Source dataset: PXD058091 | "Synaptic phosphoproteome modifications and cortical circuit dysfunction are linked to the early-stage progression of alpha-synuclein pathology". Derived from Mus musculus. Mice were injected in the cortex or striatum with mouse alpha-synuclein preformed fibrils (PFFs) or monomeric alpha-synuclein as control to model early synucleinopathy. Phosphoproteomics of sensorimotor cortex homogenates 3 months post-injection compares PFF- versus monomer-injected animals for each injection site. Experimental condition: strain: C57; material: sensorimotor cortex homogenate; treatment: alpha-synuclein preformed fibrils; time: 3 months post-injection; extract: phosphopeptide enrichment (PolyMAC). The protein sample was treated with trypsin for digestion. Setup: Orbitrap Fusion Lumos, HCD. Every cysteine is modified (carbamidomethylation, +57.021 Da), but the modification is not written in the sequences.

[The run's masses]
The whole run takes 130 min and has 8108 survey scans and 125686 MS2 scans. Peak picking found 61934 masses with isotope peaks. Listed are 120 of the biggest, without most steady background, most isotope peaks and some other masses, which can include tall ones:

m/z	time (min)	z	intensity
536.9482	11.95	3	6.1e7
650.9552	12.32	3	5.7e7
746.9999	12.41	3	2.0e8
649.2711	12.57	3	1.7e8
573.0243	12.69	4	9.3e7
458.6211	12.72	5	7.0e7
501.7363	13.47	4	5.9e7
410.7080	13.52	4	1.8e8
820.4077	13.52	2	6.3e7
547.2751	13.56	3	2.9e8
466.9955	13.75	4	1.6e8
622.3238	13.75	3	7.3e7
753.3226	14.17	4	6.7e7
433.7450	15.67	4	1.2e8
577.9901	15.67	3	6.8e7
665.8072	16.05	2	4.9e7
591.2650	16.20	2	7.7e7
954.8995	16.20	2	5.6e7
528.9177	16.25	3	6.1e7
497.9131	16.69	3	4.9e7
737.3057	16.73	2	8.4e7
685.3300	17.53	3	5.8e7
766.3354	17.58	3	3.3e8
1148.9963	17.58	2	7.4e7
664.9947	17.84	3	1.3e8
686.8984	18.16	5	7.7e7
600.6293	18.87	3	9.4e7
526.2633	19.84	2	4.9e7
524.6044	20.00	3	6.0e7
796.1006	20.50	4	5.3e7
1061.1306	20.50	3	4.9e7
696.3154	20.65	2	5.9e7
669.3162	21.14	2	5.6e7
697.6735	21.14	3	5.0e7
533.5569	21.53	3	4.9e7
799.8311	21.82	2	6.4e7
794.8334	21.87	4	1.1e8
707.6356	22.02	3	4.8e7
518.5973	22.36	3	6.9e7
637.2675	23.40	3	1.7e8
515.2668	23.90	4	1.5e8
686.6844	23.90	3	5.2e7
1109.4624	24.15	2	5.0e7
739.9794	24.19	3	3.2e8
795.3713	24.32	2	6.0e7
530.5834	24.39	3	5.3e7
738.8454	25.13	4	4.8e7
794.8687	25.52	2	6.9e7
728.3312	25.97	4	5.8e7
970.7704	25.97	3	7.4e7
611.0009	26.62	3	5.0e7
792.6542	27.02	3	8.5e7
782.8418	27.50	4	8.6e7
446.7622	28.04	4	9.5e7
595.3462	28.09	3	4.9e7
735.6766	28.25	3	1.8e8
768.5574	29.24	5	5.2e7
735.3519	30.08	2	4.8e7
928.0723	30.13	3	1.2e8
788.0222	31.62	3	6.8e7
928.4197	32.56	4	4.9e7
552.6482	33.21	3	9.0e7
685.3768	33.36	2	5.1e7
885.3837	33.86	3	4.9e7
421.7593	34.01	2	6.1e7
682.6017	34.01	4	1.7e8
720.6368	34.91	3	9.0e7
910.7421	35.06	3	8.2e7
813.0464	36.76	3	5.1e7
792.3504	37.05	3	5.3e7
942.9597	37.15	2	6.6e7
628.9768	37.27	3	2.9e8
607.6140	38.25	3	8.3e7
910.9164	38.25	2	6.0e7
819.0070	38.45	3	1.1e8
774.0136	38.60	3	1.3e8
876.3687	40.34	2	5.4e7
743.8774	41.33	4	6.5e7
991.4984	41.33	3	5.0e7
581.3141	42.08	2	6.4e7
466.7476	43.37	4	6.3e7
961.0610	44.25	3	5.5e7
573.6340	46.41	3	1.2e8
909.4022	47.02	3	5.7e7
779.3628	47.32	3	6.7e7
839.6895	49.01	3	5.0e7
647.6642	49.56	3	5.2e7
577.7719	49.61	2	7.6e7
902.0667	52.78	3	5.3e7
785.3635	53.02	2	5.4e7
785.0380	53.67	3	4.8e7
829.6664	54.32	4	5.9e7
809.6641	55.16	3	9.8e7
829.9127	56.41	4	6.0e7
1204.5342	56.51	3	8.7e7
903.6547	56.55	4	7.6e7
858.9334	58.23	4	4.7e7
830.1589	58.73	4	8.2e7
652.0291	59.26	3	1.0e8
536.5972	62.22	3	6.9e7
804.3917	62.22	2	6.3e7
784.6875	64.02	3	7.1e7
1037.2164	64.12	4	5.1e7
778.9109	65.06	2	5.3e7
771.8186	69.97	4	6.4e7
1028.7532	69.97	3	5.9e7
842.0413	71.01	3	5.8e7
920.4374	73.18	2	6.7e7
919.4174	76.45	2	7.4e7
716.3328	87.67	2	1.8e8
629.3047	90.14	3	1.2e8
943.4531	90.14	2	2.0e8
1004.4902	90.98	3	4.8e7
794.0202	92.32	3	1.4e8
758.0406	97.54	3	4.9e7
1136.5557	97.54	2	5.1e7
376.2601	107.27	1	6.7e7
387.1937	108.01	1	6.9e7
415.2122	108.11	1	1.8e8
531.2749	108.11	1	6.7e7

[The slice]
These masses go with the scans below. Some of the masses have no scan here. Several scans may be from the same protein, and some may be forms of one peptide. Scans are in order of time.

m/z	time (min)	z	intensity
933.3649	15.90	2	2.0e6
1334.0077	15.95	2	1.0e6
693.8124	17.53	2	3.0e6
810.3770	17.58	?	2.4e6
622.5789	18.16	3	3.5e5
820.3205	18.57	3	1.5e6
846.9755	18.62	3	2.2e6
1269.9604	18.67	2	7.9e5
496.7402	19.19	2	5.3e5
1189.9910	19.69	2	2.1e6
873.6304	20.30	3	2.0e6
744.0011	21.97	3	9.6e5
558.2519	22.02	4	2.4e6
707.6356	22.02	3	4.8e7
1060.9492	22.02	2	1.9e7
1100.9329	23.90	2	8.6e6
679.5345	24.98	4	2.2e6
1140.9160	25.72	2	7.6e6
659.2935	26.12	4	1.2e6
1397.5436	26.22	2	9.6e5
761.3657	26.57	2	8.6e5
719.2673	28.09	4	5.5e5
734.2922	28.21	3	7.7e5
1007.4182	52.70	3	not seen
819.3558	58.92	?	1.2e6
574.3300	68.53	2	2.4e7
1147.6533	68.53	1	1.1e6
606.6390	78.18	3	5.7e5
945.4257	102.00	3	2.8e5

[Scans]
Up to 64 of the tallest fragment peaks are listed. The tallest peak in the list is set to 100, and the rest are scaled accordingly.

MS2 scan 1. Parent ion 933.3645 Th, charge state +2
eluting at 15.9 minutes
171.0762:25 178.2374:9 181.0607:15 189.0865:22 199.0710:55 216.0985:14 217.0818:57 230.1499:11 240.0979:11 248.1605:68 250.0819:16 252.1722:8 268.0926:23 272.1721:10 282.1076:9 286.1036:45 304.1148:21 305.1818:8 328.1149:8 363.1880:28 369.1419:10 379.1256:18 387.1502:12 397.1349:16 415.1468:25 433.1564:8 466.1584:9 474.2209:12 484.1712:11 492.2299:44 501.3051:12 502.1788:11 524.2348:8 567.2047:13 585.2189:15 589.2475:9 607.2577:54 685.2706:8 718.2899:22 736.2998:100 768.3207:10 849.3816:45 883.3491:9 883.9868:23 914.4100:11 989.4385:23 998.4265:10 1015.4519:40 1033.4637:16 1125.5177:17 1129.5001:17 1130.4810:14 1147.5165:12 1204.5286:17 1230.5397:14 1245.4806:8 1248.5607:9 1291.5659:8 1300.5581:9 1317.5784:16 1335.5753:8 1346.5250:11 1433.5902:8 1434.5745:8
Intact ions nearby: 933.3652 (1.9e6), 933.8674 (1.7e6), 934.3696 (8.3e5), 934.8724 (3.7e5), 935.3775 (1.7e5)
Fragment ions:
y2 +TK 248.16
y3 +D 363.19
y4 +E 492.23
y5 +D 607.26
y6 +E 736.30
y7 +I 849.38
y10 +NT(+79.97)T 1245.48
y11 +T 1346.53
b2 +ES 217.08
b3 +S 304.11
b4 +E 433.16
y2-H2O 230.15
y4-H2O 474.22
y5-H2O 589.25
y6-H2O 718.29
y9-H3PO4 1033.46
y10-H3PO4 1147.52
y11-H3PO4 1248.56
b2-H2O 199.07
b3-H2O 286.10
b4-H2O 415.15
b5-H2O 502.18
a2 189.09
internal-TN 216.10
Likeliest peptide: ESSESTNT(+79.97)TIEDEDTK
Certainty: high, 85%
Other possibilities: ESSESTNTT(+79.97)IEDEDTK (very low, 10%)
Same sequence; the site is what is uncertain.
Protein: Calcium/calmodulin-dependent protein kinase type II subunit alpha (Camk2a, P11798)

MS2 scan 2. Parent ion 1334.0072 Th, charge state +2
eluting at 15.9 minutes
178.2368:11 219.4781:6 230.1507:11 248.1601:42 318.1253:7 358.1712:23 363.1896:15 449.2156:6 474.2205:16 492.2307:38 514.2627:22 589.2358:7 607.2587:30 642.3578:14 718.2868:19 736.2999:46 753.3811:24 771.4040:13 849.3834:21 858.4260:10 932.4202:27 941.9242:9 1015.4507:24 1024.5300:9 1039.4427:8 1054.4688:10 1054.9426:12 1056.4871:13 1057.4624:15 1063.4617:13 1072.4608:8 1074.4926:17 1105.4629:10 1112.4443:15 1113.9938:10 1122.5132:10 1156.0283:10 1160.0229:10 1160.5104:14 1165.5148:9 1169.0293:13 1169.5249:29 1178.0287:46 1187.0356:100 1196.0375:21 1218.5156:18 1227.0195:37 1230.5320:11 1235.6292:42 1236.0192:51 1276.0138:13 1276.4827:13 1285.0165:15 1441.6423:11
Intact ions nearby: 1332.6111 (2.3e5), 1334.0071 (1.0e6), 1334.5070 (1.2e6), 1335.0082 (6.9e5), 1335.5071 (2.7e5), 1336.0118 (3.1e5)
Fragment ions:
y2 +TK 248.16
y3 +D 363.19
y4 +E 492.23
y5 +D 607.26
y6 +E 736.30
y7 +I 849.38
y10 +NTT 1165.51
b3 +KND 358.17
b5 +GV 514.26
b6 +K 642.36
b7 +E 771.40
b8 +S 858.43
y2-H2O 230.15
y4-H2O 474.22
y6-H2O 718.29
y8-H2O 932.42
b7-H2O 753.38
b10-H3PO4 1056.49
precursor-H3PO4^2+ 1285.02
Likeliest peptide: KNDGVKESS(+79.97)ES(+79.97)T(+79.97)NTTIEDEDTK
Certainty: very low, 20%
Other possibilities: KNDGVKESSES(+79.97)T(+79.97)NTT(+79.97)IEDEDTK (very low, 10%); KNDGVKESS(+79.97)ES(+79.97)TNTT(+79.97)IEDEDTK (very low, 10%); KNDGVKESSES(+79.97)TNT(+79.97)T(+79.97)IEDEDTK (very low, 10%); something else (low, 50%)
Same sequence; the site is what is uncertain.
Protein: Calcium/calmodulin-dependent protein kinase type II subunit alpha (Camk2a, P11798), if the peptide is right

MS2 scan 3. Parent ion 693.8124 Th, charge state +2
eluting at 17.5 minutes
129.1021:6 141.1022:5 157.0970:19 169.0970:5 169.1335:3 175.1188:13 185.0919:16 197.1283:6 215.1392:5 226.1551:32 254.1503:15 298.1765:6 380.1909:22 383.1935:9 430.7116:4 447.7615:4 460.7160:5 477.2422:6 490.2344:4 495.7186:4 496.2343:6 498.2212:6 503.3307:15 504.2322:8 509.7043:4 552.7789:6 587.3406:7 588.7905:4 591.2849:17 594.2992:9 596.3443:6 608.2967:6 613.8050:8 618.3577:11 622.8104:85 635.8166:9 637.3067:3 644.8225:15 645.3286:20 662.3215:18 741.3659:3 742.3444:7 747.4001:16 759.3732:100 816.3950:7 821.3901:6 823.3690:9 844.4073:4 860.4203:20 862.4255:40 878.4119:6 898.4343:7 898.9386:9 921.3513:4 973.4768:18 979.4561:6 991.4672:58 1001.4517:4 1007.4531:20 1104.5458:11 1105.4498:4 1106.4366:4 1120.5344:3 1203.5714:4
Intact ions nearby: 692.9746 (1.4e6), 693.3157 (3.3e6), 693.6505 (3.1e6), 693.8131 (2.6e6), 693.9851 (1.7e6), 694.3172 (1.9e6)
Fragment ions:
y1 +R 175.12
y4 +TKV 503.33
y5 +D 618.36
y6 +E 747.40
y7 +D 862.43
y8 +E 991.47
y8^2+ 496.23
y9 +I 1104.55
y9^2+ 552.78
y7-H2O 844.41
y10-H3PO4^2+ 594.30
b2-H3PO4 185.09
b3-H3PO4 298.18
precursor-H3PO4^2+ 644.82
precursor-H3PO4^2+ isotope 645.33
Likeliest peptide: TT(+79.97)IEDEDTKVR
Certainty: high, 90%
Other possibilities: T(+79.97)TIEDEDTKVR (very low, 10%)
Same sequence; the site is what is uncertain.
Protein: Calcium/calmodulin-dependent protein kinase type II subunit alpha (Camk2a, P11798)

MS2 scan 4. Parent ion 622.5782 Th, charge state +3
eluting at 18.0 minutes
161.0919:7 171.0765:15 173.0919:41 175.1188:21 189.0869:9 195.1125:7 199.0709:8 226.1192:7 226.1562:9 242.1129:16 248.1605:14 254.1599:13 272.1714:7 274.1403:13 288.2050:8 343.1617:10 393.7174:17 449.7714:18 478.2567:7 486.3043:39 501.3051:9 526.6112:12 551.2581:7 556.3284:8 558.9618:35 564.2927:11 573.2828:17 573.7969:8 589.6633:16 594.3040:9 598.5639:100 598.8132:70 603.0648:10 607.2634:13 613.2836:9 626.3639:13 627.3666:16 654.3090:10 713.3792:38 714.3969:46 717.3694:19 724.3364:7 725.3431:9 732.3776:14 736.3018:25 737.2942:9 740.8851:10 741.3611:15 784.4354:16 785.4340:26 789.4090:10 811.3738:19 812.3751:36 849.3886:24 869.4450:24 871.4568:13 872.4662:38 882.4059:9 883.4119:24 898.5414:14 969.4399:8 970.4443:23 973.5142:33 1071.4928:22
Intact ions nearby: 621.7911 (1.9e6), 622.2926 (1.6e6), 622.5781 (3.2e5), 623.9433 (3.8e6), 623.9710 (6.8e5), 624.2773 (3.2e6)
Fragment ions:
y2 +TK 248.16
y5 +DED 607.26
y6 +E 736.30
y7 +I 849.39
y3-H2O^2+ 173.09
b2-H2O 199.07
a2 189.09
Likeliest peptide: ESSES(+79.97)TNTTIEDEDTK
Certainty: very low, 25%
Other possibilities: ES(+79.97)SESTNTTIEDEDTK (very low, 20%); ESS(+79.97)ESTNTTIEDEDTK (very low, 20%); ESSESTNT(+79.97)TIEDEDTK (very low, 10%); something else (very low, 25%)
Same sequence; the site is what is uncertain.
Protein: Calcium/calmodulin-dependent protein kinase type II subunit alpha (Camk2a, P11798), if the peptide is right

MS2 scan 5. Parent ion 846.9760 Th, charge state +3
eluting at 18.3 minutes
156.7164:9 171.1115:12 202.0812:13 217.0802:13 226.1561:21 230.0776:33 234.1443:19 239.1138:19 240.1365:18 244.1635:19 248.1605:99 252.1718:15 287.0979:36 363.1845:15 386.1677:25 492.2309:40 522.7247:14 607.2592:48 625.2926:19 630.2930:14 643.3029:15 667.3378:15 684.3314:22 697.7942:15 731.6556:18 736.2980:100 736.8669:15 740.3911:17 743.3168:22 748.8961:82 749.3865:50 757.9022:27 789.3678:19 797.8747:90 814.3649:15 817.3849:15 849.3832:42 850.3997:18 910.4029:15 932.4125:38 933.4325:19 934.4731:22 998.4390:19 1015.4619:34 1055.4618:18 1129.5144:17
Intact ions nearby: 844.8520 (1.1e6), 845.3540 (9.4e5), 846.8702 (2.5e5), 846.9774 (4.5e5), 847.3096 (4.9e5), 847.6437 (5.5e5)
Fragment ions:
y2 +TK 248.16
y3 +D 363.18
y4 +E 492.23
y5 +D 607.26
y6 +E 736.30
y7 +I 849.38
b2 +ND 230.08
b3 +G 287.10
b4 +V 386.17
b6 +KE 643.30
y8-H2O 932.41
b6-H2O 625.29
a2 202.08
internal-ES 217.08
Likeliest peptide: NDGVKESS(+79.97)ES(+79.97)TNT(+79.97)TIEDEDTK
Certainty: very low, 10%
Other possibilities: NDGVKESS(+79.97)ES(+79.97)TNTT(+79.97)IEDEDTK (very low, 10%); NDGVKES(+79.97)SES(+79.97)TNT(+79.97)TIEDEDTK (very low, 5%); NDGVKES(+79.97)SES(+79.97)TNTT(+79.97)IEDEDTK (very low, 5%); something else (moderate, 70%)
Same sequence; the site is what is uncertain.
Protein: Calcium/calmodulin-dependent protein kinase type II subunit alpha (Camk2a, P11798), if the peptide is right

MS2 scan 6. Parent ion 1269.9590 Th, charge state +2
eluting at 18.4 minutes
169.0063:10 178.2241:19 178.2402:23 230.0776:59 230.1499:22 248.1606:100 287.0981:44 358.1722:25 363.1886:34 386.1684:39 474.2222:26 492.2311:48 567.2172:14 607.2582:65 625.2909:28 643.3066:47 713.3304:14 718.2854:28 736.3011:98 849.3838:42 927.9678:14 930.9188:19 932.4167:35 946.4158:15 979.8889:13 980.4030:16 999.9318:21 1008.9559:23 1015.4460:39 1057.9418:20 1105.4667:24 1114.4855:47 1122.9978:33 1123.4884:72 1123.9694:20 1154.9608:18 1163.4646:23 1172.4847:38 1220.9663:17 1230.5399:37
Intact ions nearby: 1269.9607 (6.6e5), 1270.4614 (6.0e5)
Fragment ions:
y2 +TK 248.16
y3 +D 363.19
y4 +E 492.23
y5 +D 607.26
y6 +E 736.30
y7 +I 849.38
b2 +ND 230.08
b3 +G 287.10
b4 +V 386.17
b6 +KE 643.31
b9 +SSE 946.42
y2-H2O 230.15
y4-H2O 474.22
y6-H2O 718.29
y8-H3PO4 932.42
b6-H2O 625.29
a4 358.17
precursor-H3PO4^2+ 1220.97
Likeliest peptide: NDGVKESSES(+79.97)T(+79.97)NTT(+79.97)IEDEDTK
Certainty: very low, 35%
Other possibilities: NDGVKESSES(+79.97)TNT(+79.97)T(+79.97)IEDEDTK (very low, 15%); NDGVKESSES(+79.97)T(+79.97)NT(+79.97)TIEDEDTK (very low, 15%); NDGVKESSEST(+79.97)NT(+79.97)T(+79.97)IEDEDTK (very low, 5%); something else (very low, 30%)
Same sequence; the site is what is uncertain.
Protein: Calcium/calmodulin-dependent protein kinase type II subunit alpha (Camk2a, P11798), if the peptide is right

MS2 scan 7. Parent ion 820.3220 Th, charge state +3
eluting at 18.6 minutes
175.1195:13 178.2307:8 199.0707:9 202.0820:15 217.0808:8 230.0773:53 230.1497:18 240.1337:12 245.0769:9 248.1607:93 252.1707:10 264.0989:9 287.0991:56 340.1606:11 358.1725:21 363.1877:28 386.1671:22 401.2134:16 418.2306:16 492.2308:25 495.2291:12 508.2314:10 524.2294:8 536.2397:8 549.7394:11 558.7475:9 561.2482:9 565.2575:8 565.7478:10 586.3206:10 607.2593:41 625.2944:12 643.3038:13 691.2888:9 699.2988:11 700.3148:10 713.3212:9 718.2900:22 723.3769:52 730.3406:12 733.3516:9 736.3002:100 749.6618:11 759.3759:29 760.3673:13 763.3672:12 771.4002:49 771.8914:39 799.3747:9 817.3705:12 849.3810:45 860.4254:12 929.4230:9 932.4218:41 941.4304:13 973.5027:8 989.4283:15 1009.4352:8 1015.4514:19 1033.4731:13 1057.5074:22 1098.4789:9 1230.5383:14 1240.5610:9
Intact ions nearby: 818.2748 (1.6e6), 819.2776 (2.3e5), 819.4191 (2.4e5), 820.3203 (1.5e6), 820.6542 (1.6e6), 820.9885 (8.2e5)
Against scan 1, this peptide measures about 593.23 Da heavier. The peaks in common include scan 1's y2, y3, y4, y5, y6 and y7.
Fragment ions:
y2 +TK 248.16
y3 +D 363.19
y4 +E 492.23
y5 +D 607.26
y6 +E 736.30
y7 +I 849.38
b2 +ND 230.08
b3 +G 287.10
b4 +V 386.17
b6 +KE 643.30
b7 +S 730.34
b8 +S 817.37
y2-H2O 230.15
y6-H2O 718.29
y8-H3PO4 932.42
y9-H3PO4 1033.47
b6-H2O 625.29
b11-H3PO4^2+ 558.75
a2 202.08
a4 358.17
internal-ES-H2O 199.07
internal-ES 217.08
internal-ED 245.08
Likeliest peptide: NDGVKESSES(+79.97)TNTT(+79.97)IEDEDTK
Certainty: low, 60%
Other possibilities: NDGVKESSEST(+79.97)NTT(+79.97)IEDEDTK (very low, 15%); NDGVKESSES(+79.97)TNT(+79.97)TIEDEDTK (very low, 15%)
Same sequence; the site is what is uncertain.
Protein: Calcium/calmodulin-dependent protein kinase type II subunit alpha (Camk2a, P11798)

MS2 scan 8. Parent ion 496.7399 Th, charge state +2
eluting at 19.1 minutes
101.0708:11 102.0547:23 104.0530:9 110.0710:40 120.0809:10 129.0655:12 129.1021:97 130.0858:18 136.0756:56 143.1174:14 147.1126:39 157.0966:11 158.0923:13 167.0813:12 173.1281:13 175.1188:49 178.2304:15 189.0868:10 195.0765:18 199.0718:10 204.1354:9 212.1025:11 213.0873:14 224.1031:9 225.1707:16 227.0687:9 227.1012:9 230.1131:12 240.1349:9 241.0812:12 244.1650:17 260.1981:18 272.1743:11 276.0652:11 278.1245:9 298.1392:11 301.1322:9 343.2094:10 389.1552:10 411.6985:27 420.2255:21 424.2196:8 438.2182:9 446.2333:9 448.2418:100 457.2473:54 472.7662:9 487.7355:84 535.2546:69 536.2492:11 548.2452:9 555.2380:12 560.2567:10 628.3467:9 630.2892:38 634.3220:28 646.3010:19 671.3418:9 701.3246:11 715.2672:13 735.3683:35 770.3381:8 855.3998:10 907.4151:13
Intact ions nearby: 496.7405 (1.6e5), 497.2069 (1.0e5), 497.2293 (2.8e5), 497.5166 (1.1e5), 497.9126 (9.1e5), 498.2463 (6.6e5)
Fragment ions:
y1 +K 147.11
y2 +L 260.20
y3 +C 420.23
y4 +D 535.25
y5 +V 634.32
y6 +T 735.37
y1-H2O 129.10
y1-NH3 130.09
b2-NH3 241.08
b5-H2O 555.24
b6-H2O 715.27
a1 101.07
a2 230.11
precursor-H2O^2+ 487.74
imm(E) 102.05
Likeliest peptide: QETVDCLK
Certainty: very high, 99%
Other possibilities: -
Protein: Calcium/calmodulin-dependent protein kinase type II subunit alpha (Camk2a, P11798) (or a close relative)

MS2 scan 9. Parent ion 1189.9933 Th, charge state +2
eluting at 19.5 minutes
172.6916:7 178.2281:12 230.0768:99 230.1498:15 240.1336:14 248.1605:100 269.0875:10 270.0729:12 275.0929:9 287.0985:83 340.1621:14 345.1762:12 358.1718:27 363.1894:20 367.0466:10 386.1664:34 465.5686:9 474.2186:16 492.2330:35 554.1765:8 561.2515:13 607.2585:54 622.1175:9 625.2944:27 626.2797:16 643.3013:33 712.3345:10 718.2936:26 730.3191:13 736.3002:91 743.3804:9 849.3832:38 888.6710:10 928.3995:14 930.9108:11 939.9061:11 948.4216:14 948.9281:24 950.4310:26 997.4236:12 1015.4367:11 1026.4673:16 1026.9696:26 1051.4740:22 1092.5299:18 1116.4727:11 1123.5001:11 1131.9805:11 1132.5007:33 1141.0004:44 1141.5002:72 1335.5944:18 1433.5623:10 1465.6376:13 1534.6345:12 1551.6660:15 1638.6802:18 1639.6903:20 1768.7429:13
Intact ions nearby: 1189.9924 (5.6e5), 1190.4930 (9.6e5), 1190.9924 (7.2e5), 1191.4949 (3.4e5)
Relative to scan 1, this peptide measures about 513.26 Da heavier. Recurring here: scan 1's y2, y3, y4, y5, y6 and y7.
Fragment ions:
y2 +TK 248.16
y3 +D 363.19
y4 +E 492.23
y5 +D 607.26
y6 +E 736.30
y7 +I 849.38
y8 +T 950.43
y9 +T 1051.47
y12 +S(+79.97)TN 1433.56
b2 +ND 230.08
b3 +G 287.10
b4 +V 386.17
b6 +KE 643.30
y2-H2O 230.15
y3-H2O 345.18
y4-H2O 474.22
y6-H2O 718.29
y12-H3PO4 1335.59
y14-H3PO4 1551.67
y15-H3PO4 1638.68
y17-H3PO4^2+ 948.42
y19-H3PO4^2+ 1026.47
b3-H2O 269.09
b3-NH3 270.07
b6-H2O 625.29
b6-NH3 626.28
b7-H2O 712.33
b9-H2O 928.40
b10-H3PO4 1015.44
b11-H3PO4 1116.47
a4 358.17
precursor-H3PO4^2+ 1141.00
y17-H3PO4^2+ isotope 948.93
y19-H3PO4^2+ isotope 1026.97
precursor-H3PO4^2+ isotope 1141.50
y15-H3PO4 isotope 1639.69
Likeliest peptide: NDGVKESSES(+79.97)TNTTIEDEDTK
Certainty: low, 50%
Other possibilities: NDGVKESSEST(+79.97)NTTIEDEDTK (very low, 30%); NDGVKES(+79.97)SESTNTTIEDEDTK (very low, 10%)
Same sequence; the site is what is uncertain.
Protein: Calcium/calmodulin-dependent protein kinase type II subunit alpha (Camk2a, P11798)

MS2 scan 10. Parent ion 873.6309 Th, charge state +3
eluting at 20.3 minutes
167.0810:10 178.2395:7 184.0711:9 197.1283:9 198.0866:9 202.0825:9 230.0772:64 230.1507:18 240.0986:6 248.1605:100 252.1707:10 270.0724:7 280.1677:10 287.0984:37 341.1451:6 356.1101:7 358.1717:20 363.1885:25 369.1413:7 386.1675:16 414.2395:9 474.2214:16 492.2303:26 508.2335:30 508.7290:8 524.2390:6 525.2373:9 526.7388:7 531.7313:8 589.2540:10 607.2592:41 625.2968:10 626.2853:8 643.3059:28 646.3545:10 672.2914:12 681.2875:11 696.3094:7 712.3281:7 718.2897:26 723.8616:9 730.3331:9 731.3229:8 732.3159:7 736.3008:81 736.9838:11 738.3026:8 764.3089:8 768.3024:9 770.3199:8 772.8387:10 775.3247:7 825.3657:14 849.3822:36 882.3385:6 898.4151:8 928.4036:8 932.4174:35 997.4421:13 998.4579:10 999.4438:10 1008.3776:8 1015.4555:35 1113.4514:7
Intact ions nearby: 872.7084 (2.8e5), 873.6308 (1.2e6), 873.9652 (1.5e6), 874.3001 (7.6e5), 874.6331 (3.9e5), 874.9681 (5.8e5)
Fragment ions:
y2 +TK 248.16
y3 +D 363.19
y4 +E 492.23
y5 +D 607.26
y6 +E 736.30
y7 +I 849.38
b2 +ND 230.08
b3 +G 287.10
b4 +V 386.17
b6 +KE 643.31
b7 +S 730.33
y2-H2O 230.15
y4-H2O 474.22
y6-H2O 718.29
y8-H3PO4 932.42
b3-NH3 270.07
b4-NH3 369.14
b6-H2O 625.30
b7-H2O 712.33
b9-H3PO4 928.40
a2 202.08
a4 358.17
Likeliest peptide: NDGVKESS(+79.97)ES(+79.97)T(+79.97)NTT(+79.97)IEDEDTK
Certainty: very low, 35%
Other possibilities: NDGVKESS(+79.97)ES(+79.97)T(+79.97)NT(+79.97)TIEDEDTK (very low, 25%); NDGVKESS(+79.97)ES(+79.97)TNT(+79.97)T(+79.97)IEDEDTK (very low, 10%); NDGVKES(+79.97)SES(+79.97)T(+79.97)NTT(+79.97)IEDEDTK (very low, 5%); something else (very low, 25%)
Same sequence; the site is what is uncertain.
Protein: Calcium/calmodulin-dependent protein kinase type II subunit alpha (Camk2a, P11798), if the peptide is right

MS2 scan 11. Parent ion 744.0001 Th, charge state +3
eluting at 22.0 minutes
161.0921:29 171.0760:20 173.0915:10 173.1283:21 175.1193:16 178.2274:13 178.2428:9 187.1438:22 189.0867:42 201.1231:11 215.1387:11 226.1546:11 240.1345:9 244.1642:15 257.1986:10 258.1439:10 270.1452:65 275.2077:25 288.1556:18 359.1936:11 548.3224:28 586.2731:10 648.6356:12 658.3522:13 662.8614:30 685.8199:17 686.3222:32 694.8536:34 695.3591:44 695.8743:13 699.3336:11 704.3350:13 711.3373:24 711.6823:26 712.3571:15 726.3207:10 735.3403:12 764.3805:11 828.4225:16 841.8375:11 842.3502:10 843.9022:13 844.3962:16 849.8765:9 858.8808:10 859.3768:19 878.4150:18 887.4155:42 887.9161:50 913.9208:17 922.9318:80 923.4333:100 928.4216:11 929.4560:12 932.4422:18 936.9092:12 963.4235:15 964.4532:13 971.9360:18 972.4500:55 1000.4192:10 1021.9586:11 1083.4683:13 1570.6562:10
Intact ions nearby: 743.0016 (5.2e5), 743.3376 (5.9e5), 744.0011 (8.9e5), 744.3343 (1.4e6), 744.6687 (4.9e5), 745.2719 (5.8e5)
Fragment ions:
y2 +KK 275.21
y4 +CL 548.32
b2 +ST 189.09
b3 +V 288.16
b4 +A 359.19
b14^2+ 841.84
y2-H2O 257.20
y13-H3PO4^2+ 843.90
y14-H3PO4^2+ 887.42
y15-H3PO4^2+ 922.93
b2-H2O 171.08
b3-H2O 270.15
b13-H3PO4^2+ 735.34
a2 161.09
precursor-H3PO4^3+ 711.34
internal-VAS-H2O 240.13
internal-VAS 258.14
y13-H3PO4^2+ isotope 844.40
y14-H3PO4^2+ isotope 887.92
y15-H3PO4^2+ isotope 923.43
Likeliest peptide: STVASCMHRQET(+79.97)VDCLKK
Certainty: high, 85%
Other possibilities: something else (very low, 15%)
Protein: Calcium/calmodulin-dependent protein kinase type II subunit alpha (Camk2a, P11798)

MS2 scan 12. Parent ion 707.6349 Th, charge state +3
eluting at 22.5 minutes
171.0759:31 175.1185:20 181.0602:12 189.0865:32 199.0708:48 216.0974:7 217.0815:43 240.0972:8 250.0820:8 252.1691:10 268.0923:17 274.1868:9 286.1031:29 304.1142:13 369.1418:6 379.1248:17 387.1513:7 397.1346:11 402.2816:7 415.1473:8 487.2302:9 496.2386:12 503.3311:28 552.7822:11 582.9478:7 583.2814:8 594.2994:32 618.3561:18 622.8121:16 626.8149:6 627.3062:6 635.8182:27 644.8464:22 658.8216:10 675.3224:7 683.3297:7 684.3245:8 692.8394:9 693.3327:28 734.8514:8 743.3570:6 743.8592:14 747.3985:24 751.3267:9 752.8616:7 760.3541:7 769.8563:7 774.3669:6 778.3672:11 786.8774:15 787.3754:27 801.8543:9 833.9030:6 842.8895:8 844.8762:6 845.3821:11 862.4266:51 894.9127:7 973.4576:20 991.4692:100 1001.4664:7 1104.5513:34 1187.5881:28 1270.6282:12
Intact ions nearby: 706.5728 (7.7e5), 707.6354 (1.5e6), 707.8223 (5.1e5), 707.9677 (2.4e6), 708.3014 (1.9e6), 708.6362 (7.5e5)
Compared with scan 1, the neutral mass is about 255.17 Da heavier. The peaks in common include scan 1's b2 and b3. Moved by the same mass: that scan's y2 to 503.33 (y4 here), y3 to 618.36 (y5 here), y4 to 747.40 (y6 here), y5 to 862.43 (y7 here), y6 to 991.47 (y8 here).
Fragment ions:
y1 +R 175.12
y2 +V 274.19
y3 +K 402.28
y4 +T 503.33
y4^2+ 252.17
y5 +D 618.36
y6 +E 747.40
y7 +D 862.43
y8 +E 991.47
y8^2+ 496.24
y9 +I 1104.55
y9^2+ 552.78
y14^2+ 844.88
b2 +ES 217.08
b3 +S 304.11
y8-H2O 973.46
y8-H2O^2+ 487.23
y10-H3PO4 1187.59
y10-H3PO4^2+ 594.30
b2-H2O 199.07
b3-H2O 286.10
b4-H2O 415.15
a2 189.09
internal-TN 216.10
y14^2+ isotope 845.38
Likeliest peptide: ESSESTNTT(+79.97)IEDEDTKVR
Certainty: high, 85%
Other possibilities: ESSES(+79.97)TNTTIEDEDTKVR (very low, 5%)
Same sequence; the site is what is uncertain.
Protein: Calcium/calmodulin-dependent protein kinase type II subunit alpha (Camk2a, P11798)

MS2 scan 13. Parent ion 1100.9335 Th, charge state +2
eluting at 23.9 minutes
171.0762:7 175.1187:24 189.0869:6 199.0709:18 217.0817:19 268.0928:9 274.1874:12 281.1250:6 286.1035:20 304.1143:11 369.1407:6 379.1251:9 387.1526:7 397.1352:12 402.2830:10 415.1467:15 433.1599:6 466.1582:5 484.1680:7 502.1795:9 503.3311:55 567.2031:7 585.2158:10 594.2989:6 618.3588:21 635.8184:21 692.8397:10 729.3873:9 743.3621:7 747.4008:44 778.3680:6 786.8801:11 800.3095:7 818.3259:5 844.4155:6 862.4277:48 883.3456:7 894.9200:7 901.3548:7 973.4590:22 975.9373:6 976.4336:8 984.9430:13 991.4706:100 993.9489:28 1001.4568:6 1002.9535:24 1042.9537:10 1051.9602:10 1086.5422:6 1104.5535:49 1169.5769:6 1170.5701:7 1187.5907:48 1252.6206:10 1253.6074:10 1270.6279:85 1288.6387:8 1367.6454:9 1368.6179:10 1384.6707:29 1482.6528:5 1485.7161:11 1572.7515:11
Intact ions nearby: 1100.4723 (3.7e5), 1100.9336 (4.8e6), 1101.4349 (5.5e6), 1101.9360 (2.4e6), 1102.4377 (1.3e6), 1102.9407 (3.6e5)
Fragment ions:
y1 +R 175.12
y2 +V 274.19
y3 +K 402.28
y4 +T 503.33
y5 +D 618.36
y6 +E 747.40
y7 +D 862.43
y8 +E 991.47
y9 +I 1104.55
b2 +ES 217.08
b3 +S 304.11
b4 +E 433.16
y6-H2O 729.39
y7-H2O 844.42
y8-H2O 973.46
y9-H2O 1086.54
y10-H3PO4 1187.59
y10-H3PO4^2+ 594.30
y11-H3PO4 1288.64
y11-H2O 1368.62
y12-H2O 1482.65
b2-H2O 199.07
b3-H2O 286.10
b4-H2O 415.15
b5-H3PO4 502.18
a2 189.09
Likeliest peptide: ESSES(+79.97)TNTT(+79.97)IEDEDTKVR
Certainty: low, 45%
Other possibilities: ESSEST(+79.97)NTT(+79.97)IEDEDTKVR (very low, 30%); ESSESTNT(+79.97)T(+79.97)IEDEDTKVR (very low, 25%)
Same sequence; the site is what is uncertain.
Protein: Calcium/calmodulin-dependent protein kinase type II subunit alpha (Camk2a, P11798)

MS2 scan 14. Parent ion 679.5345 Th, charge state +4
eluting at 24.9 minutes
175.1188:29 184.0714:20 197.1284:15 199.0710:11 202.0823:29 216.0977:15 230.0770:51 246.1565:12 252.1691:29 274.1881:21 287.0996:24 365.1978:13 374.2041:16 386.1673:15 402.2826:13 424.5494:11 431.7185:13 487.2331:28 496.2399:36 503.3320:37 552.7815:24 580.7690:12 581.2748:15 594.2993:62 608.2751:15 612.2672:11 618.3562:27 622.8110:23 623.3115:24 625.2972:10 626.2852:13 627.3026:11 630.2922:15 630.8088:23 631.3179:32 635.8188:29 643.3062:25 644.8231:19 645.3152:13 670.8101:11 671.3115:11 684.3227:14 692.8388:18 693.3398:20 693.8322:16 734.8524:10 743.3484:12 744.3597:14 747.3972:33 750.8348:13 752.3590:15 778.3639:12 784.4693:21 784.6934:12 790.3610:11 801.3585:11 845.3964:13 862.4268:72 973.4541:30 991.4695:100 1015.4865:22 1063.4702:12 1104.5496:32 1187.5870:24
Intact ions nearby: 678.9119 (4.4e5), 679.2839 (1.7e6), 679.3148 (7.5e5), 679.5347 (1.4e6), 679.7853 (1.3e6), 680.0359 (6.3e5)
Fragment ions:
y1 +R 175.12
y2 +V 274.19
y3 +K 402.28
y4 +T 503.33
y4^2+ 252.17
y5 +D 618.36
y6 +E 747.40
y6^2+ 374.20
y7 +D 862.43
y7^2+ 431.72
y8 +E 991.47
y8^2+ 496.24
y9 +I 1104.55
y9^2+ 552.78
y12^2+ +NTT(+79.97) 750.83
y13^2+ +T 801.36
b2 +ND 230.08
b3 +G 287.10
b4 +V 386.17
b6 +KE 643.31
y6-H2O^2+ 365.20
y7-NH3 845.40
y8-H2O 973.45
y8-H2O^2+ 487.23
y10-H3PO4 1187.59
y10-H3PO4^2+ 594.30
y11-H3PO4^2+ 644.82
b6-H2O 625.30
b6-NH3 626.29
a2 202.08
internal-TN 216.10
Likeliest peptide: NDGVKESS(+79.97)ESTNTT(+79.97)IEDEDTKVR at M+1
Certainty: very low, 35%
Other possibilities: NDGVKES(+79.97)SESTNTT(+79.97)IEDEDTKVR at M+1 (very low, 25%); NDGVKESSES(+79.97)TNTT(+79.97)IEDEDTKVR at M+1 (very low, 20%); NDGVKESS(+79.97)ESTNT(+79.97)TIEDEDTKVR at M+1 (very low, 5%); something else (very low, 15%)
Same sequence; the site is what is uncertain.
Protein: Calcium/calmodulin-dependent protein kinase type II subunit alpha (Camk2a, P11798)

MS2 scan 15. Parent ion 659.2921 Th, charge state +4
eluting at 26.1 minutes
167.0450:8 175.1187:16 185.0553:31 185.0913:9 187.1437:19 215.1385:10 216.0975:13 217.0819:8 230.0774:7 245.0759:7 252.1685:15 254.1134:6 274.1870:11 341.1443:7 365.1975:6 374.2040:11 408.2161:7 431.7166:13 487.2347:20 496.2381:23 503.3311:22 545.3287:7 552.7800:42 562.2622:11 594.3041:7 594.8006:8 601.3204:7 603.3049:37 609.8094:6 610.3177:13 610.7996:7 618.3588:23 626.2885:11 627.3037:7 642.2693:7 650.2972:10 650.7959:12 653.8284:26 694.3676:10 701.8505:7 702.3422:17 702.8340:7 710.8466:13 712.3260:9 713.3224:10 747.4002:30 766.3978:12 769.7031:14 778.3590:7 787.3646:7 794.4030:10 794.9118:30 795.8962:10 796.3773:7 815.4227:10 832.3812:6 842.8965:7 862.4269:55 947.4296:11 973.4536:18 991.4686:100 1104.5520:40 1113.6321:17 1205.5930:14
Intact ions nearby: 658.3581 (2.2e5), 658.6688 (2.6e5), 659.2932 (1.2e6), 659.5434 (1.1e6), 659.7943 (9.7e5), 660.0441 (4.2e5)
Fragment ions:
y1 +R 175.12
y2 +V 274.19
y4 +TK 503.33
y4^2+ 252.17
y5 +D 618.36
y6 +E 747.40
y6^2+ 374.20
y7 +D 862.43
y7^2+ 431.72
y8 +E 991.47
y8^2+ 496.24
y9 +I 1104.55
y9^2+ 552.78
y10 +T 1205.59
y10^2+ 603.30
y11^2+ +T 653.83
y12^2+ +N 710.85
b2 +ND 230.08
y6-H2O^2+ 365.20
y8-H2O 973.45
y8-H2O^2+ 487.23
y10-H2O^2+ 594.30
y12-H2O^2+ 701.85
y12-NH3^2+ 702.34
y17-H3PO4^2+ 947.43
b7-H2O 712.33
internal-TI-CO 187.14
internal-TI 215.14
internal-TN 216.10
internal-ES 217.08
internal-ED 245.08
y10-H2O^2+ isotope 594.80
Likeliest peptide: NDGVKESSES(+79.97)TNTTIEDEDTKVR
Certainty: low, 45%
Other possibilities: NDGVKESS(+79.97)ESTNTTIEDEDTKVR (very low, 20%); NDGVKES(+79.97)SESTNTTIEDEDTKVR (very low, 20%); NDGVKESSEST(+79.97)NTTIEDEDTKVR (very low, 10%)
Same sequence; the site is what is uncertain.
Protein: Calcium/calmodulin-dependent protein kinase type II subunit alpha (Camk2a, P11798)

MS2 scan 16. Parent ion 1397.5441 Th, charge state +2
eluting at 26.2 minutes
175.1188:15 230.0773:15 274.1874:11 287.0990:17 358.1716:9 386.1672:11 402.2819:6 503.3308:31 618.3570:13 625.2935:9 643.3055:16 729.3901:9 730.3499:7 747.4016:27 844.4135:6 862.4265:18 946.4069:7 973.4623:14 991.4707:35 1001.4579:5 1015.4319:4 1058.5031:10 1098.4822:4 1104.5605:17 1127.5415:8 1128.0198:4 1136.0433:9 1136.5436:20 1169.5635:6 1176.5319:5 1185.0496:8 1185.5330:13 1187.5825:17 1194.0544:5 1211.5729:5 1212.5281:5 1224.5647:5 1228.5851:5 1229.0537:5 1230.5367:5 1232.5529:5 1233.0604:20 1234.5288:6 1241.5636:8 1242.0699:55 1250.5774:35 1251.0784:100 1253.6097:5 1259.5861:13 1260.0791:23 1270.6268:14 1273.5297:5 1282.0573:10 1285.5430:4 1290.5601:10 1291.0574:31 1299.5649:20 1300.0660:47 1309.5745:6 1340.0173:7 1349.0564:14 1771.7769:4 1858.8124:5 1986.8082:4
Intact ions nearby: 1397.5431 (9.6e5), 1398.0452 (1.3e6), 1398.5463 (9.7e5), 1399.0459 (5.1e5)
Fragment ions:
y1 +R 175.12
y2 +V 274.19
y3 +K 402.28
y4 +T 503.33
y5 +D 618.36
y6 +E 747.40
y7 +D 862.43
y8 +E 991.47
y9 +I 1104.56
b2 +ND 230.08
b3 +G 287.10
b4 +V 386.17
b6 +KE 643.31
b9 +SSE 946.41
y6-H2O 729.39
y7-H2O 844.41
y8-H2O 973.46
y10-H3PO4 1187.58
b6-H2O 625.29
b10-H3PO4 1015.43
a4 358.17
Likeliest peptide: NDGVKESSES(+79.97)TNT(+79.97)T(+79.97)IEDEDTKVR
Certainty: low, 40%
Other possibilities: NDGVKESSES(+79.97)T(+79.97)NTT(+79.97)IEDEDTKVR (very low, 30%); NDGVKESSEST(+79.97)NT(+79.97)T(+79.97)IEDEDTKVR (very low, 15%); NDGVKESSES(+79.97)T(+79.97)NT(+79.97)TIEDEDTKVR (very low, 5%)
Same sequence; the site is what is uncertain.
Protein: Calcium/calmodulin-dependent protein kinase type II subunit alpha (Camk2a, P11798)

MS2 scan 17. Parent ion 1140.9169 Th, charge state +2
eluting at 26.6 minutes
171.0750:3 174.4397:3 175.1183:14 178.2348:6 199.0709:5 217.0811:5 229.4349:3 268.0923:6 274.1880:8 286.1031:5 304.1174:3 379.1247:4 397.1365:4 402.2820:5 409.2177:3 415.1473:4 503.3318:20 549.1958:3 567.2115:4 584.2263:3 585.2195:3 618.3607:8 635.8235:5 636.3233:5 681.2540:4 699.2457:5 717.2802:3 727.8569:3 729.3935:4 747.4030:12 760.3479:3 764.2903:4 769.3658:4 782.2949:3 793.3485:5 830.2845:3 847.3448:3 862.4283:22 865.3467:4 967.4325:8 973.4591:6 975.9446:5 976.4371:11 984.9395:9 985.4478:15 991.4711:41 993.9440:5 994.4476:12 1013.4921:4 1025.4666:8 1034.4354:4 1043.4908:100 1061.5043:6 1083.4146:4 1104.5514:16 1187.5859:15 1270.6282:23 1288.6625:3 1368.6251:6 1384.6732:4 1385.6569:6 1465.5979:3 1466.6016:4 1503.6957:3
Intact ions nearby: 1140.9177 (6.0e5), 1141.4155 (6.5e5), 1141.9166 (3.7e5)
Fragment ions:
y1 +R 175.12
y2 +V 274.19
y3 +K 402.28
y4 +T 503.33
y5 +D 618.36
y6 +E 747.40
y7 +D 862.43
y8 +E 991.47
y9 +I 1104.55
y11 +T(+79.97)T(+79.97) 1466.60
b2 +ES 217.08
b3 +S 304.12
y6-H2O 729.39
y8-H2O 973.46
y10-H3PO4 1187.59
y11-H3PO4 1368.63
y12-NH3^2+ 782.29
b2-H2O 199.07
b3-H2O 286.10
b4-H2O 415.15
b7-H3PO4 717.28
Likeliest peptide: ESSES(+79.97)TNT(+79.97)T(+79.97)IEDEDTKVR
Certainty: very low, 35%
Other possibilities: ESS(+79.97)ESTNT(+79.97)T(+79.97)IEDEDTKVR (very low, 10%); ESSEST(+79.97)NT(+79.97)T(+79.97)IEDEDTKVR (very low, 10%); ESS(+79.97)ES(+79.97)TNTT(+79.97)IEDEDTKVR (very low, 10%); something else (very low, 35%)
Same sequence; the site is what is uncertain.
Protein: Calcium/calmodulin-dependent protein kinase type II subunit alpha (Camk2a, P11798), if the peptide is right

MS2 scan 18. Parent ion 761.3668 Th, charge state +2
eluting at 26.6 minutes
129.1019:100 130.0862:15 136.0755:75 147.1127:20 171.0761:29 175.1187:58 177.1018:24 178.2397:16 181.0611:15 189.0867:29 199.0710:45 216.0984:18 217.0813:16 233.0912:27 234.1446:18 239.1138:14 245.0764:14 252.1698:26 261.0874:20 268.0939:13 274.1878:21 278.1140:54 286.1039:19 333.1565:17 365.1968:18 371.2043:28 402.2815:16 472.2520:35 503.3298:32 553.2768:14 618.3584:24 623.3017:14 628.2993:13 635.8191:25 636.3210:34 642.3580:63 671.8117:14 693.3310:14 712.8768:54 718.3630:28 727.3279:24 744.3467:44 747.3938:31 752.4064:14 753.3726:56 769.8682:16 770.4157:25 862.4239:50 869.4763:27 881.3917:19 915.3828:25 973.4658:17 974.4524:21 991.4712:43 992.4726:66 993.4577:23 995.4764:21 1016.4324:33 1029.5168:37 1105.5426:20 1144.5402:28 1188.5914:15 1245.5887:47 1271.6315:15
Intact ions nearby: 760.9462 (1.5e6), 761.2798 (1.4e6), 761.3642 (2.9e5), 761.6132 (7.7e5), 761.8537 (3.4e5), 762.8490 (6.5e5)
Compared with scan 3, the neutral mass is about 135.11 Da heavier. Recurring here: that scan's y1, y4, y5, y6, y7 and y8.
Fragment ions:
y1 +R 175.12
y2 +V 274.19
y3 +K 402.28
y4 +T 503.33
y5 +D 618.36
y6 +E 747.39
y7 +D 862.42
y8 +E 991.47
b2 +TN 216.10
y6-H2O^2+ 365.20
y8-H2O 973.47
y8-NH3 974.45
y10-NH3 1188.59
b2-NH3 199.07
Likeliest peptide: TNTTIEDEDTKVR
Certainty: high, 90%
Other possibilities: -
Protein: Calcium/calmodulin-dependent protein kinase type II subunit alpha (Camk2a, P11798)

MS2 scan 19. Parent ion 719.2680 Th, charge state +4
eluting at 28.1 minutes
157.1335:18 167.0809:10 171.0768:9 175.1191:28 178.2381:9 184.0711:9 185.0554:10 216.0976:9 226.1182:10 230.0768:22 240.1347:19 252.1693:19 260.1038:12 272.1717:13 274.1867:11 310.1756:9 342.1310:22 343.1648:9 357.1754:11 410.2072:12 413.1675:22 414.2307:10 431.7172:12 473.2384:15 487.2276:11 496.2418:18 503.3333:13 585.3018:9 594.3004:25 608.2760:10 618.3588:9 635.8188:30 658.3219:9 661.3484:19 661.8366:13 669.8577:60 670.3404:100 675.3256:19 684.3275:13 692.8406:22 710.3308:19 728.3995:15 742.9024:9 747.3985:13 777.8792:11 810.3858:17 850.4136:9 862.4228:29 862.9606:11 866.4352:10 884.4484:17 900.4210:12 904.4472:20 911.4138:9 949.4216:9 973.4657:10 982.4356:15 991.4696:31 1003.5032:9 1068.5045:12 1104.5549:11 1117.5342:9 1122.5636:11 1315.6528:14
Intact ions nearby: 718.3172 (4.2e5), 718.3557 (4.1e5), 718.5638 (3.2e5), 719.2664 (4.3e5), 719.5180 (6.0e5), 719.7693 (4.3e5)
Fragment ions:
y1 +R 175.12
y2 +V 274.19
y4 +TK 503.33
y4^2+ 252.17
y5 +D 618.36
y6 +E 747.40
y7 +D 862.42
y7^2+ 431.72
y8 +E 991.47
y8^2+ 496.24
y9 +I 1104.55
b2 +ND 230.08
y8-H2O 973.47
y8-H2O^2+ 487.23
y10-H3PO4^2+ 594.30
Likeliest peptide: NDGVKES(+79.97)S(+79.97)ES(+79.97)TNTT(+79.97)IEDEDTKVR
Certainty: very low, 15%
Other possibilities: NDGVKES(+79.97)S(+79.97)EST(+79.97)NTT(+79.97)IEDEDTKVR (very low, 10%); NDGVKES(+79.97)SES(+79.97)T(+79.97)NTT(+79.97)IEDEDTKVR (very low, 10%); NDGVKESS(+79.97)ES(+79.97)T(+79.97)NTT(+79.97)IEDEDTKVR (very low, 10%); something else (low, 55%)
Same sequence; the site is what is uncertain.
Protein: Calcium/calmodulin-dependent protein kinase type II subunit alpha (Camk2a, P11798), if the peptide is right

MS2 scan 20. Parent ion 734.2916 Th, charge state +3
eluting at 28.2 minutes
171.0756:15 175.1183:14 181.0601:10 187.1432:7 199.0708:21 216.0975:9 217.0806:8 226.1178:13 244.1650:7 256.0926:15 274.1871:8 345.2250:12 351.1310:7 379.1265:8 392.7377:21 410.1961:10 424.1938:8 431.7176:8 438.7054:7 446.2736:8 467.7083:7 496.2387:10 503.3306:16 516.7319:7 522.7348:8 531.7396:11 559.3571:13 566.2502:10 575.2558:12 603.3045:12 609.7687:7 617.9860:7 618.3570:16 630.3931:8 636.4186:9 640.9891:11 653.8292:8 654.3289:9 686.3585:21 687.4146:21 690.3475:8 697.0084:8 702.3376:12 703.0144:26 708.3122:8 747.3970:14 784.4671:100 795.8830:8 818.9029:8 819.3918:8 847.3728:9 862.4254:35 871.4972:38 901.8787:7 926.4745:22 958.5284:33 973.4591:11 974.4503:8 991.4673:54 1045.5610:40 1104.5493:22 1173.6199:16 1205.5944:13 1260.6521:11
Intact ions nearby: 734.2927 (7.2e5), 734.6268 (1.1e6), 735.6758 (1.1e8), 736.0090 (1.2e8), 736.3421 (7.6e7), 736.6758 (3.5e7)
Fragment ions:
y1 +R 175.12
y2 +V 274.19
y4 +TK 503.33
y5 +D 618.36
y6 +E 747.40
y7 +D 862.43
y7^2+ 431.72
y8 +E 991.47
y8^2+ 496.24
y9 +I 1104.55
y10 +T 1205.59
y10^2+ 603.30
y11^2+ +T 653.83
b2 +ES 217.08
y8-H2O 973.46
y8-NH3 974.45
y12-NH3^2+ 702.34
y14-H3PO4^2+ 795.88
b2-H2O 199.07
y11^2+ isotope 654.33
Likeliest peptide: ESS(+79.97)ES(+79.97)TNTTIEDEDTKVR
Certainty: low, 45%
Other possibilities: ESS(+79.97)EST(+79.97)NTTIEDEDTKVR (very low, 20%); ES(+79.97)SES(+79.97)TNTTIEDEDTKVR (very low, 15%); ES(+79.97)SEST(+79.97)NTTIEDEDTKVR (very low, 5%)
Same sequence; the site is what is uncertain.
Protein: Calcium/calmodulin-dependent protein kinase type II subunit alpha (Camk2a, P11798)

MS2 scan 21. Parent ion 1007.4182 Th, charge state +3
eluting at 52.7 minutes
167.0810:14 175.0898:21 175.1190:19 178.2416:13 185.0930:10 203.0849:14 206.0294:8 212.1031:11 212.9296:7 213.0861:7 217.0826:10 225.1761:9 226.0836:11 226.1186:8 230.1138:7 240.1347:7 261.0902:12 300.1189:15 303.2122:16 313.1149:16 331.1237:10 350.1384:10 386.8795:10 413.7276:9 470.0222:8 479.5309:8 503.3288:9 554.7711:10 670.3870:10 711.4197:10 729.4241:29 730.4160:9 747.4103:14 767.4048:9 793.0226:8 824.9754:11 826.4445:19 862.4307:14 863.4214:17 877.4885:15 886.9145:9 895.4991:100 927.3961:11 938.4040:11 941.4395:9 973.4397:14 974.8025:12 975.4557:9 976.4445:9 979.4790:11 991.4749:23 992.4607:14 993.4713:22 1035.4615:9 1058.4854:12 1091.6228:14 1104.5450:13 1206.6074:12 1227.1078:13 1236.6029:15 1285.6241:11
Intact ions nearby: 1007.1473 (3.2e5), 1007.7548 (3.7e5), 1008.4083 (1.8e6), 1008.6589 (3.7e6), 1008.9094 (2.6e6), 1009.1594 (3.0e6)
Fragment ions: no ion series assigned
Likeliest peptide: no peptide assigned

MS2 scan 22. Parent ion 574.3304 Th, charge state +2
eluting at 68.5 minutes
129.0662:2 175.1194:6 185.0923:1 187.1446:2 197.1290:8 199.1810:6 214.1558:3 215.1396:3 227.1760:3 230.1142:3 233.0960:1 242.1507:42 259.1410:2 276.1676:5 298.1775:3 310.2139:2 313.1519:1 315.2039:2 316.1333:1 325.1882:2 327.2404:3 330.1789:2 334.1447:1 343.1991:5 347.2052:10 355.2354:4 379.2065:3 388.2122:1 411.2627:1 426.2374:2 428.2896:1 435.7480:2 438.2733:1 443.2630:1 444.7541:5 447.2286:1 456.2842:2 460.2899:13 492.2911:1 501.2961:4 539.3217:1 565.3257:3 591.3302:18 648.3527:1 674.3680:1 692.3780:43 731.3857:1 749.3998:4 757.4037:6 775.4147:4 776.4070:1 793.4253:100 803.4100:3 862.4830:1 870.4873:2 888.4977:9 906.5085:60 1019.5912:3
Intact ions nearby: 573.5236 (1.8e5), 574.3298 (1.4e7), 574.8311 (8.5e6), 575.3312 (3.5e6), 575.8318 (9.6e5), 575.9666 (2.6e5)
Fragment ions:
y1 +R 175.12
y2 +T 276.17
y3 +A 347.21
y4 +L 460.29
y5 +M 591.33
y6 +T 692.38
y7 +T 793.43
y8 +L 906.51
y9 +I 1019.59
b2 +GA 129.07
b3 +I 242.15
b4 +L 355.24
b5 +T 456.28
y2-NH3 259.14
y3-NH3 330.18
y4-NH3 443.26
y6-H2O 674.37
y7-H2O 775.41
y7-NH3 776.41
y7-H2O^2+ 388.21
y8-H2O 888.50
y8-H2O^2+ 444.75
y9-H2O^2+ 501.30
b5-H2O 438.27
b6-H2O 539.32
a3 214.16
a4 327.24
a5 428.29
precursor-H2O^2+ 565.33
internal-LT-CO 187.14
internal-LT-H2O 197.13
internal-IL-CO 199.18
internal-LT 215.14
internal-IL 227.18
internal-TM 233.10
internal-TTM-H2O 316.13
internal-TTM 334.14
internal-LTTM 447.23
Likeliest peptide: GAILTTMLATR
Certainty: very high, 99%
Other possibilities: -
Protein: Calcium/calmodulin-dependent protein kinase type II subunit alpha (Camk2a, P11798) (or a close relative)

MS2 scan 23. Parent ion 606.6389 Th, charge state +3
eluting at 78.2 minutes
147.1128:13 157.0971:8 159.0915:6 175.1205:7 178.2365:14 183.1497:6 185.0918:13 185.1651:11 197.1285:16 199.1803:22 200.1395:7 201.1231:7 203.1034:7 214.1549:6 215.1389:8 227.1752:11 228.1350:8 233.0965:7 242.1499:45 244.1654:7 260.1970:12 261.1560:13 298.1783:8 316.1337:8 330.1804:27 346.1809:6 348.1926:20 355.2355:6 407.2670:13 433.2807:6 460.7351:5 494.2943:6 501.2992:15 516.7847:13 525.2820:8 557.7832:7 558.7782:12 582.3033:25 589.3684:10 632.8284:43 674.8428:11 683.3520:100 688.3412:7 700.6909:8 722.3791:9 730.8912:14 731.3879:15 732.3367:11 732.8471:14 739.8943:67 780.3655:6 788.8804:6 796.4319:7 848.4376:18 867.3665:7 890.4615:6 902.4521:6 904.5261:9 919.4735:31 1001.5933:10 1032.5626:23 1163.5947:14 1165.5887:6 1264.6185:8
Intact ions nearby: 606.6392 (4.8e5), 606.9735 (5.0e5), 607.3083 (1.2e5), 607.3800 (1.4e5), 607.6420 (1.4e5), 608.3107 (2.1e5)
Fragment ions:
y1 +K 147.11
y3 +GG 261.16
y13^2+ 732.34
y14^2+ +L 788.88
b3 +GAI 242.15
b4 +L 355.24
y4-H3PO4 330.18
y8-H3PO4 848.44
y9-H3PO4 919.47
y10-H3PO4 1032.56
y10-H3PO4^2+ 516.78
y11-H3PO4 1163.59
y11-H3PO4^2+ 582.30
y12-H3PO4^2+ 632.83
y13-H3PO4^2+ 683.35
y14-H3PO4^2+ 739.89
y14-NH3^2+ 780.37
y15-H3PO4^2+ 796.43
a3 214.15
internal-TT-H2O 185.09
internal-LT-H2O 197.13
internal-IL-CO 199.18
internal-TT 203.10
internal-LT 215.14
internal-IL 227.18
internal-TM 233.10
internal-TML 346.18
Likeliest peptide: GAILTTMLATRNFS(+79.97)GGK
Certainty: low, 55%
Other possibilities: GAILTTMLAT(+79.97)RNFSGGK (low, 40%)
Same sequence; the site is what is uncertain.
Protein: Calcium/calmodulin-dependent protein kinase type II subunit alpha (Camk2a, P11798)

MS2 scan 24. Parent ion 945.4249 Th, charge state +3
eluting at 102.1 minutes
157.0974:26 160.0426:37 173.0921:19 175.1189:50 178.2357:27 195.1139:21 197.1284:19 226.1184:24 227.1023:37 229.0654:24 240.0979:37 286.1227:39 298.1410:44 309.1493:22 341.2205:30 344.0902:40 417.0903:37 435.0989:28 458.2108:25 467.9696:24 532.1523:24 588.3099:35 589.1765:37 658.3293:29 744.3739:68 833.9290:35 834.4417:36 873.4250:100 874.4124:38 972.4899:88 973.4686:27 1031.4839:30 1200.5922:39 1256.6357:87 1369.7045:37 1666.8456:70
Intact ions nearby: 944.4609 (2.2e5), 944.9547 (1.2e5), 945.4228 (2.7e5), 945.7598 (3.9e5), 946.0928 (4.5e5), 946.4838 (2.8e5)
Fragment ions:
y1 +R 175.12
y6 744.37
y7 +E 873.43
y8 +V 972.49
y11 +GNL 1256.64
y12 +L 1369.70
y15 +PEA 1666.85
y15^2+ 833.93
y22^2+ 1200.59
b1 +(+27.99)-M 160.04
b3 +CD 435.10
b4 +P 532.15
b5 +G 589.18
b3-H2O 417.09
internal-TA 173.09
internal-EP 227.10
internal-PGM 286.12
internal-PEA 298.14
Likeliest peptide: (+27.99)-MCDPGMTAFEPEALGNLVEGLDFHR
Certainty: low, 40%
Other possibilities: something else (low, 60%)
Protein: Calcium/calmodulin-dependent protein kinase type II subunit alpha (Camk2a, P11798), if the peptide is right

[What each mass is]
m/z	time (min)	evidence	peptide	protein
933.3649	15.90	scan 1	ESSESTNT(+79.97)TIEDEDTK (site uncertain)	Camk2a
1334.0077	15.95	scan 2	KNDGVKESS(+79.97)ES(+79.97)T(+79.97)NTTIEDEDTK (only a guess)	Camk2a, if the peptide is right
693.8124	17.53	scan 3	TT(+79.97)IEDEDTKVR (site uncertain)	Camk2a
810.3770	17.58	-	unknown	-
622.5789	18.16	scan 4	ESSES(+79.97)TNTTIEDEDTK (only a guess)	Camk2a, if the peptide is right
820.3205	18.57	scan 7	NDGVKESSES(+79.97)TNTT(+79.97)IEDEDTK (site uncertain)	Camk2a
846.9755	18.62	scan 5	NDGVKESS(+79.97)ES(+79.97)TNT(+79.97)TIEDEDTK (only a guess)	Camk2a, if the peptide is right
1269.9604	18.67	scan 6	NDGVKESSES(+79.97)T(+79.97)NTT(+79.97)IEDEDTK (only a guess)	Camk2a, if the peptide is right
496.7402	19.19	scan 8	QETVDCLK	Camk2a (or a close relative)
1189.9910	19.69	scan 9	NDGVKESSES(+79.97)TNTTIEDEDTK (site uncertain)	Camk2a
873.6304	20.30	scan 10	NDGVKESS(+79.97)ES(+79.97)T(+79.97)NTT(+79.97)IEDEDTK (only a guess)	Camk2a, if the peptide is right
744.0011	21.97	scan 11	STVASCMHRQET(+79.97)VDCLKK	Camk2a
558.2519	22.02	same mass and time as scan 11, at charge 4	STVASCMHRQET(+79.97)VDCLKK	Camk2a
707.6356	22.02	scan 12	ESSESTNTT(+79.97)IEDEDTKVR (site uncertain)	Camk2a
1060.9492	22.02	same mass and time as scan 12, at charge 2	ESSESTNTT(+79.97)IEDEDTKVR (site uncertain)	Camk2a
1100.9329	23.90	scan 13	ESSES(+79.97)TNTT(+79.97)IEDEDTKVR (site uncertain)	Camk2a
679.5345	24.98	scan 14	NDGVKESS(+79.97)ESTNTT(+79.97)IEDEDTKVR at M+1 (site uncertain)	Camk2a
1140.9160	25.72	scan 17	ESSES(+79.97)TNT(+79.97)T(+79.97)IEDEDTKVR (only a guess)	Camk2a, if the peptide is right
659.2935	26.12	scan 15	NDGVKESSES(+79.97)TNTTIEDEDTKVR (site uncertain)	Camk2a
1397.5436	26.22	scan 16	NDGVKESSES(+79.97)TNT(+79.97)T(+79.97)IEDEDTKVR (site uncertain)	Camk2a
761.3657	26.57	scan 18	TNTTIEDEDTKVR	Camk2a
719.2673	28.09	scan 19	NDGVKES(+79.97)S(+79.97)ES(+79.97)TNTT(+79.97)IEDEDTKVR (only a guess)	Camk2a, if the peptide is right
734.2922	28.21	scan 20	ESS(+79.97)ES(+79.97)TNTTIEDEDTKVR (site uncertain)	Camk2a
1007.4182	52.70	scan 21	unknown	-
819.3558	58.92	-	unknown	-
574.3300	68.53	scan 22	GAILTTMLATR	Camk2a (or a close relative)
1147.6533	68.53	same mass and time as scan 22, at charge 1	GAILTTMLATR	Camk2a (or a close relative)
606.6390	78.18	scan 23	GAILTTMLATRNFS(+79.97)GGK (site uncertain)	Camk2a
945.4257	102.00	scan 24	(+27.99)-MCDPGMTAFEPEALGNLVEGLDFHR (only a guess)	Camk2a, if the peptide is right

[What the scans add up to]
- Scans 1, 3, 7, 8, 9, 11, 12, 13, 14, 15, 16, 18, 20, 22 and 23: 10 peptides of Calcium/calmodulin-dependent protein kinase type II subunit alpha (Camk2a, P11798). These scans cover residues 275-292, 301-317 and 324-346 of its 478 residues. 2 of the peptides could also come from a close relative. Scans 2, 4, 5, 6, 10, 17, 19 and 24 may belong here too.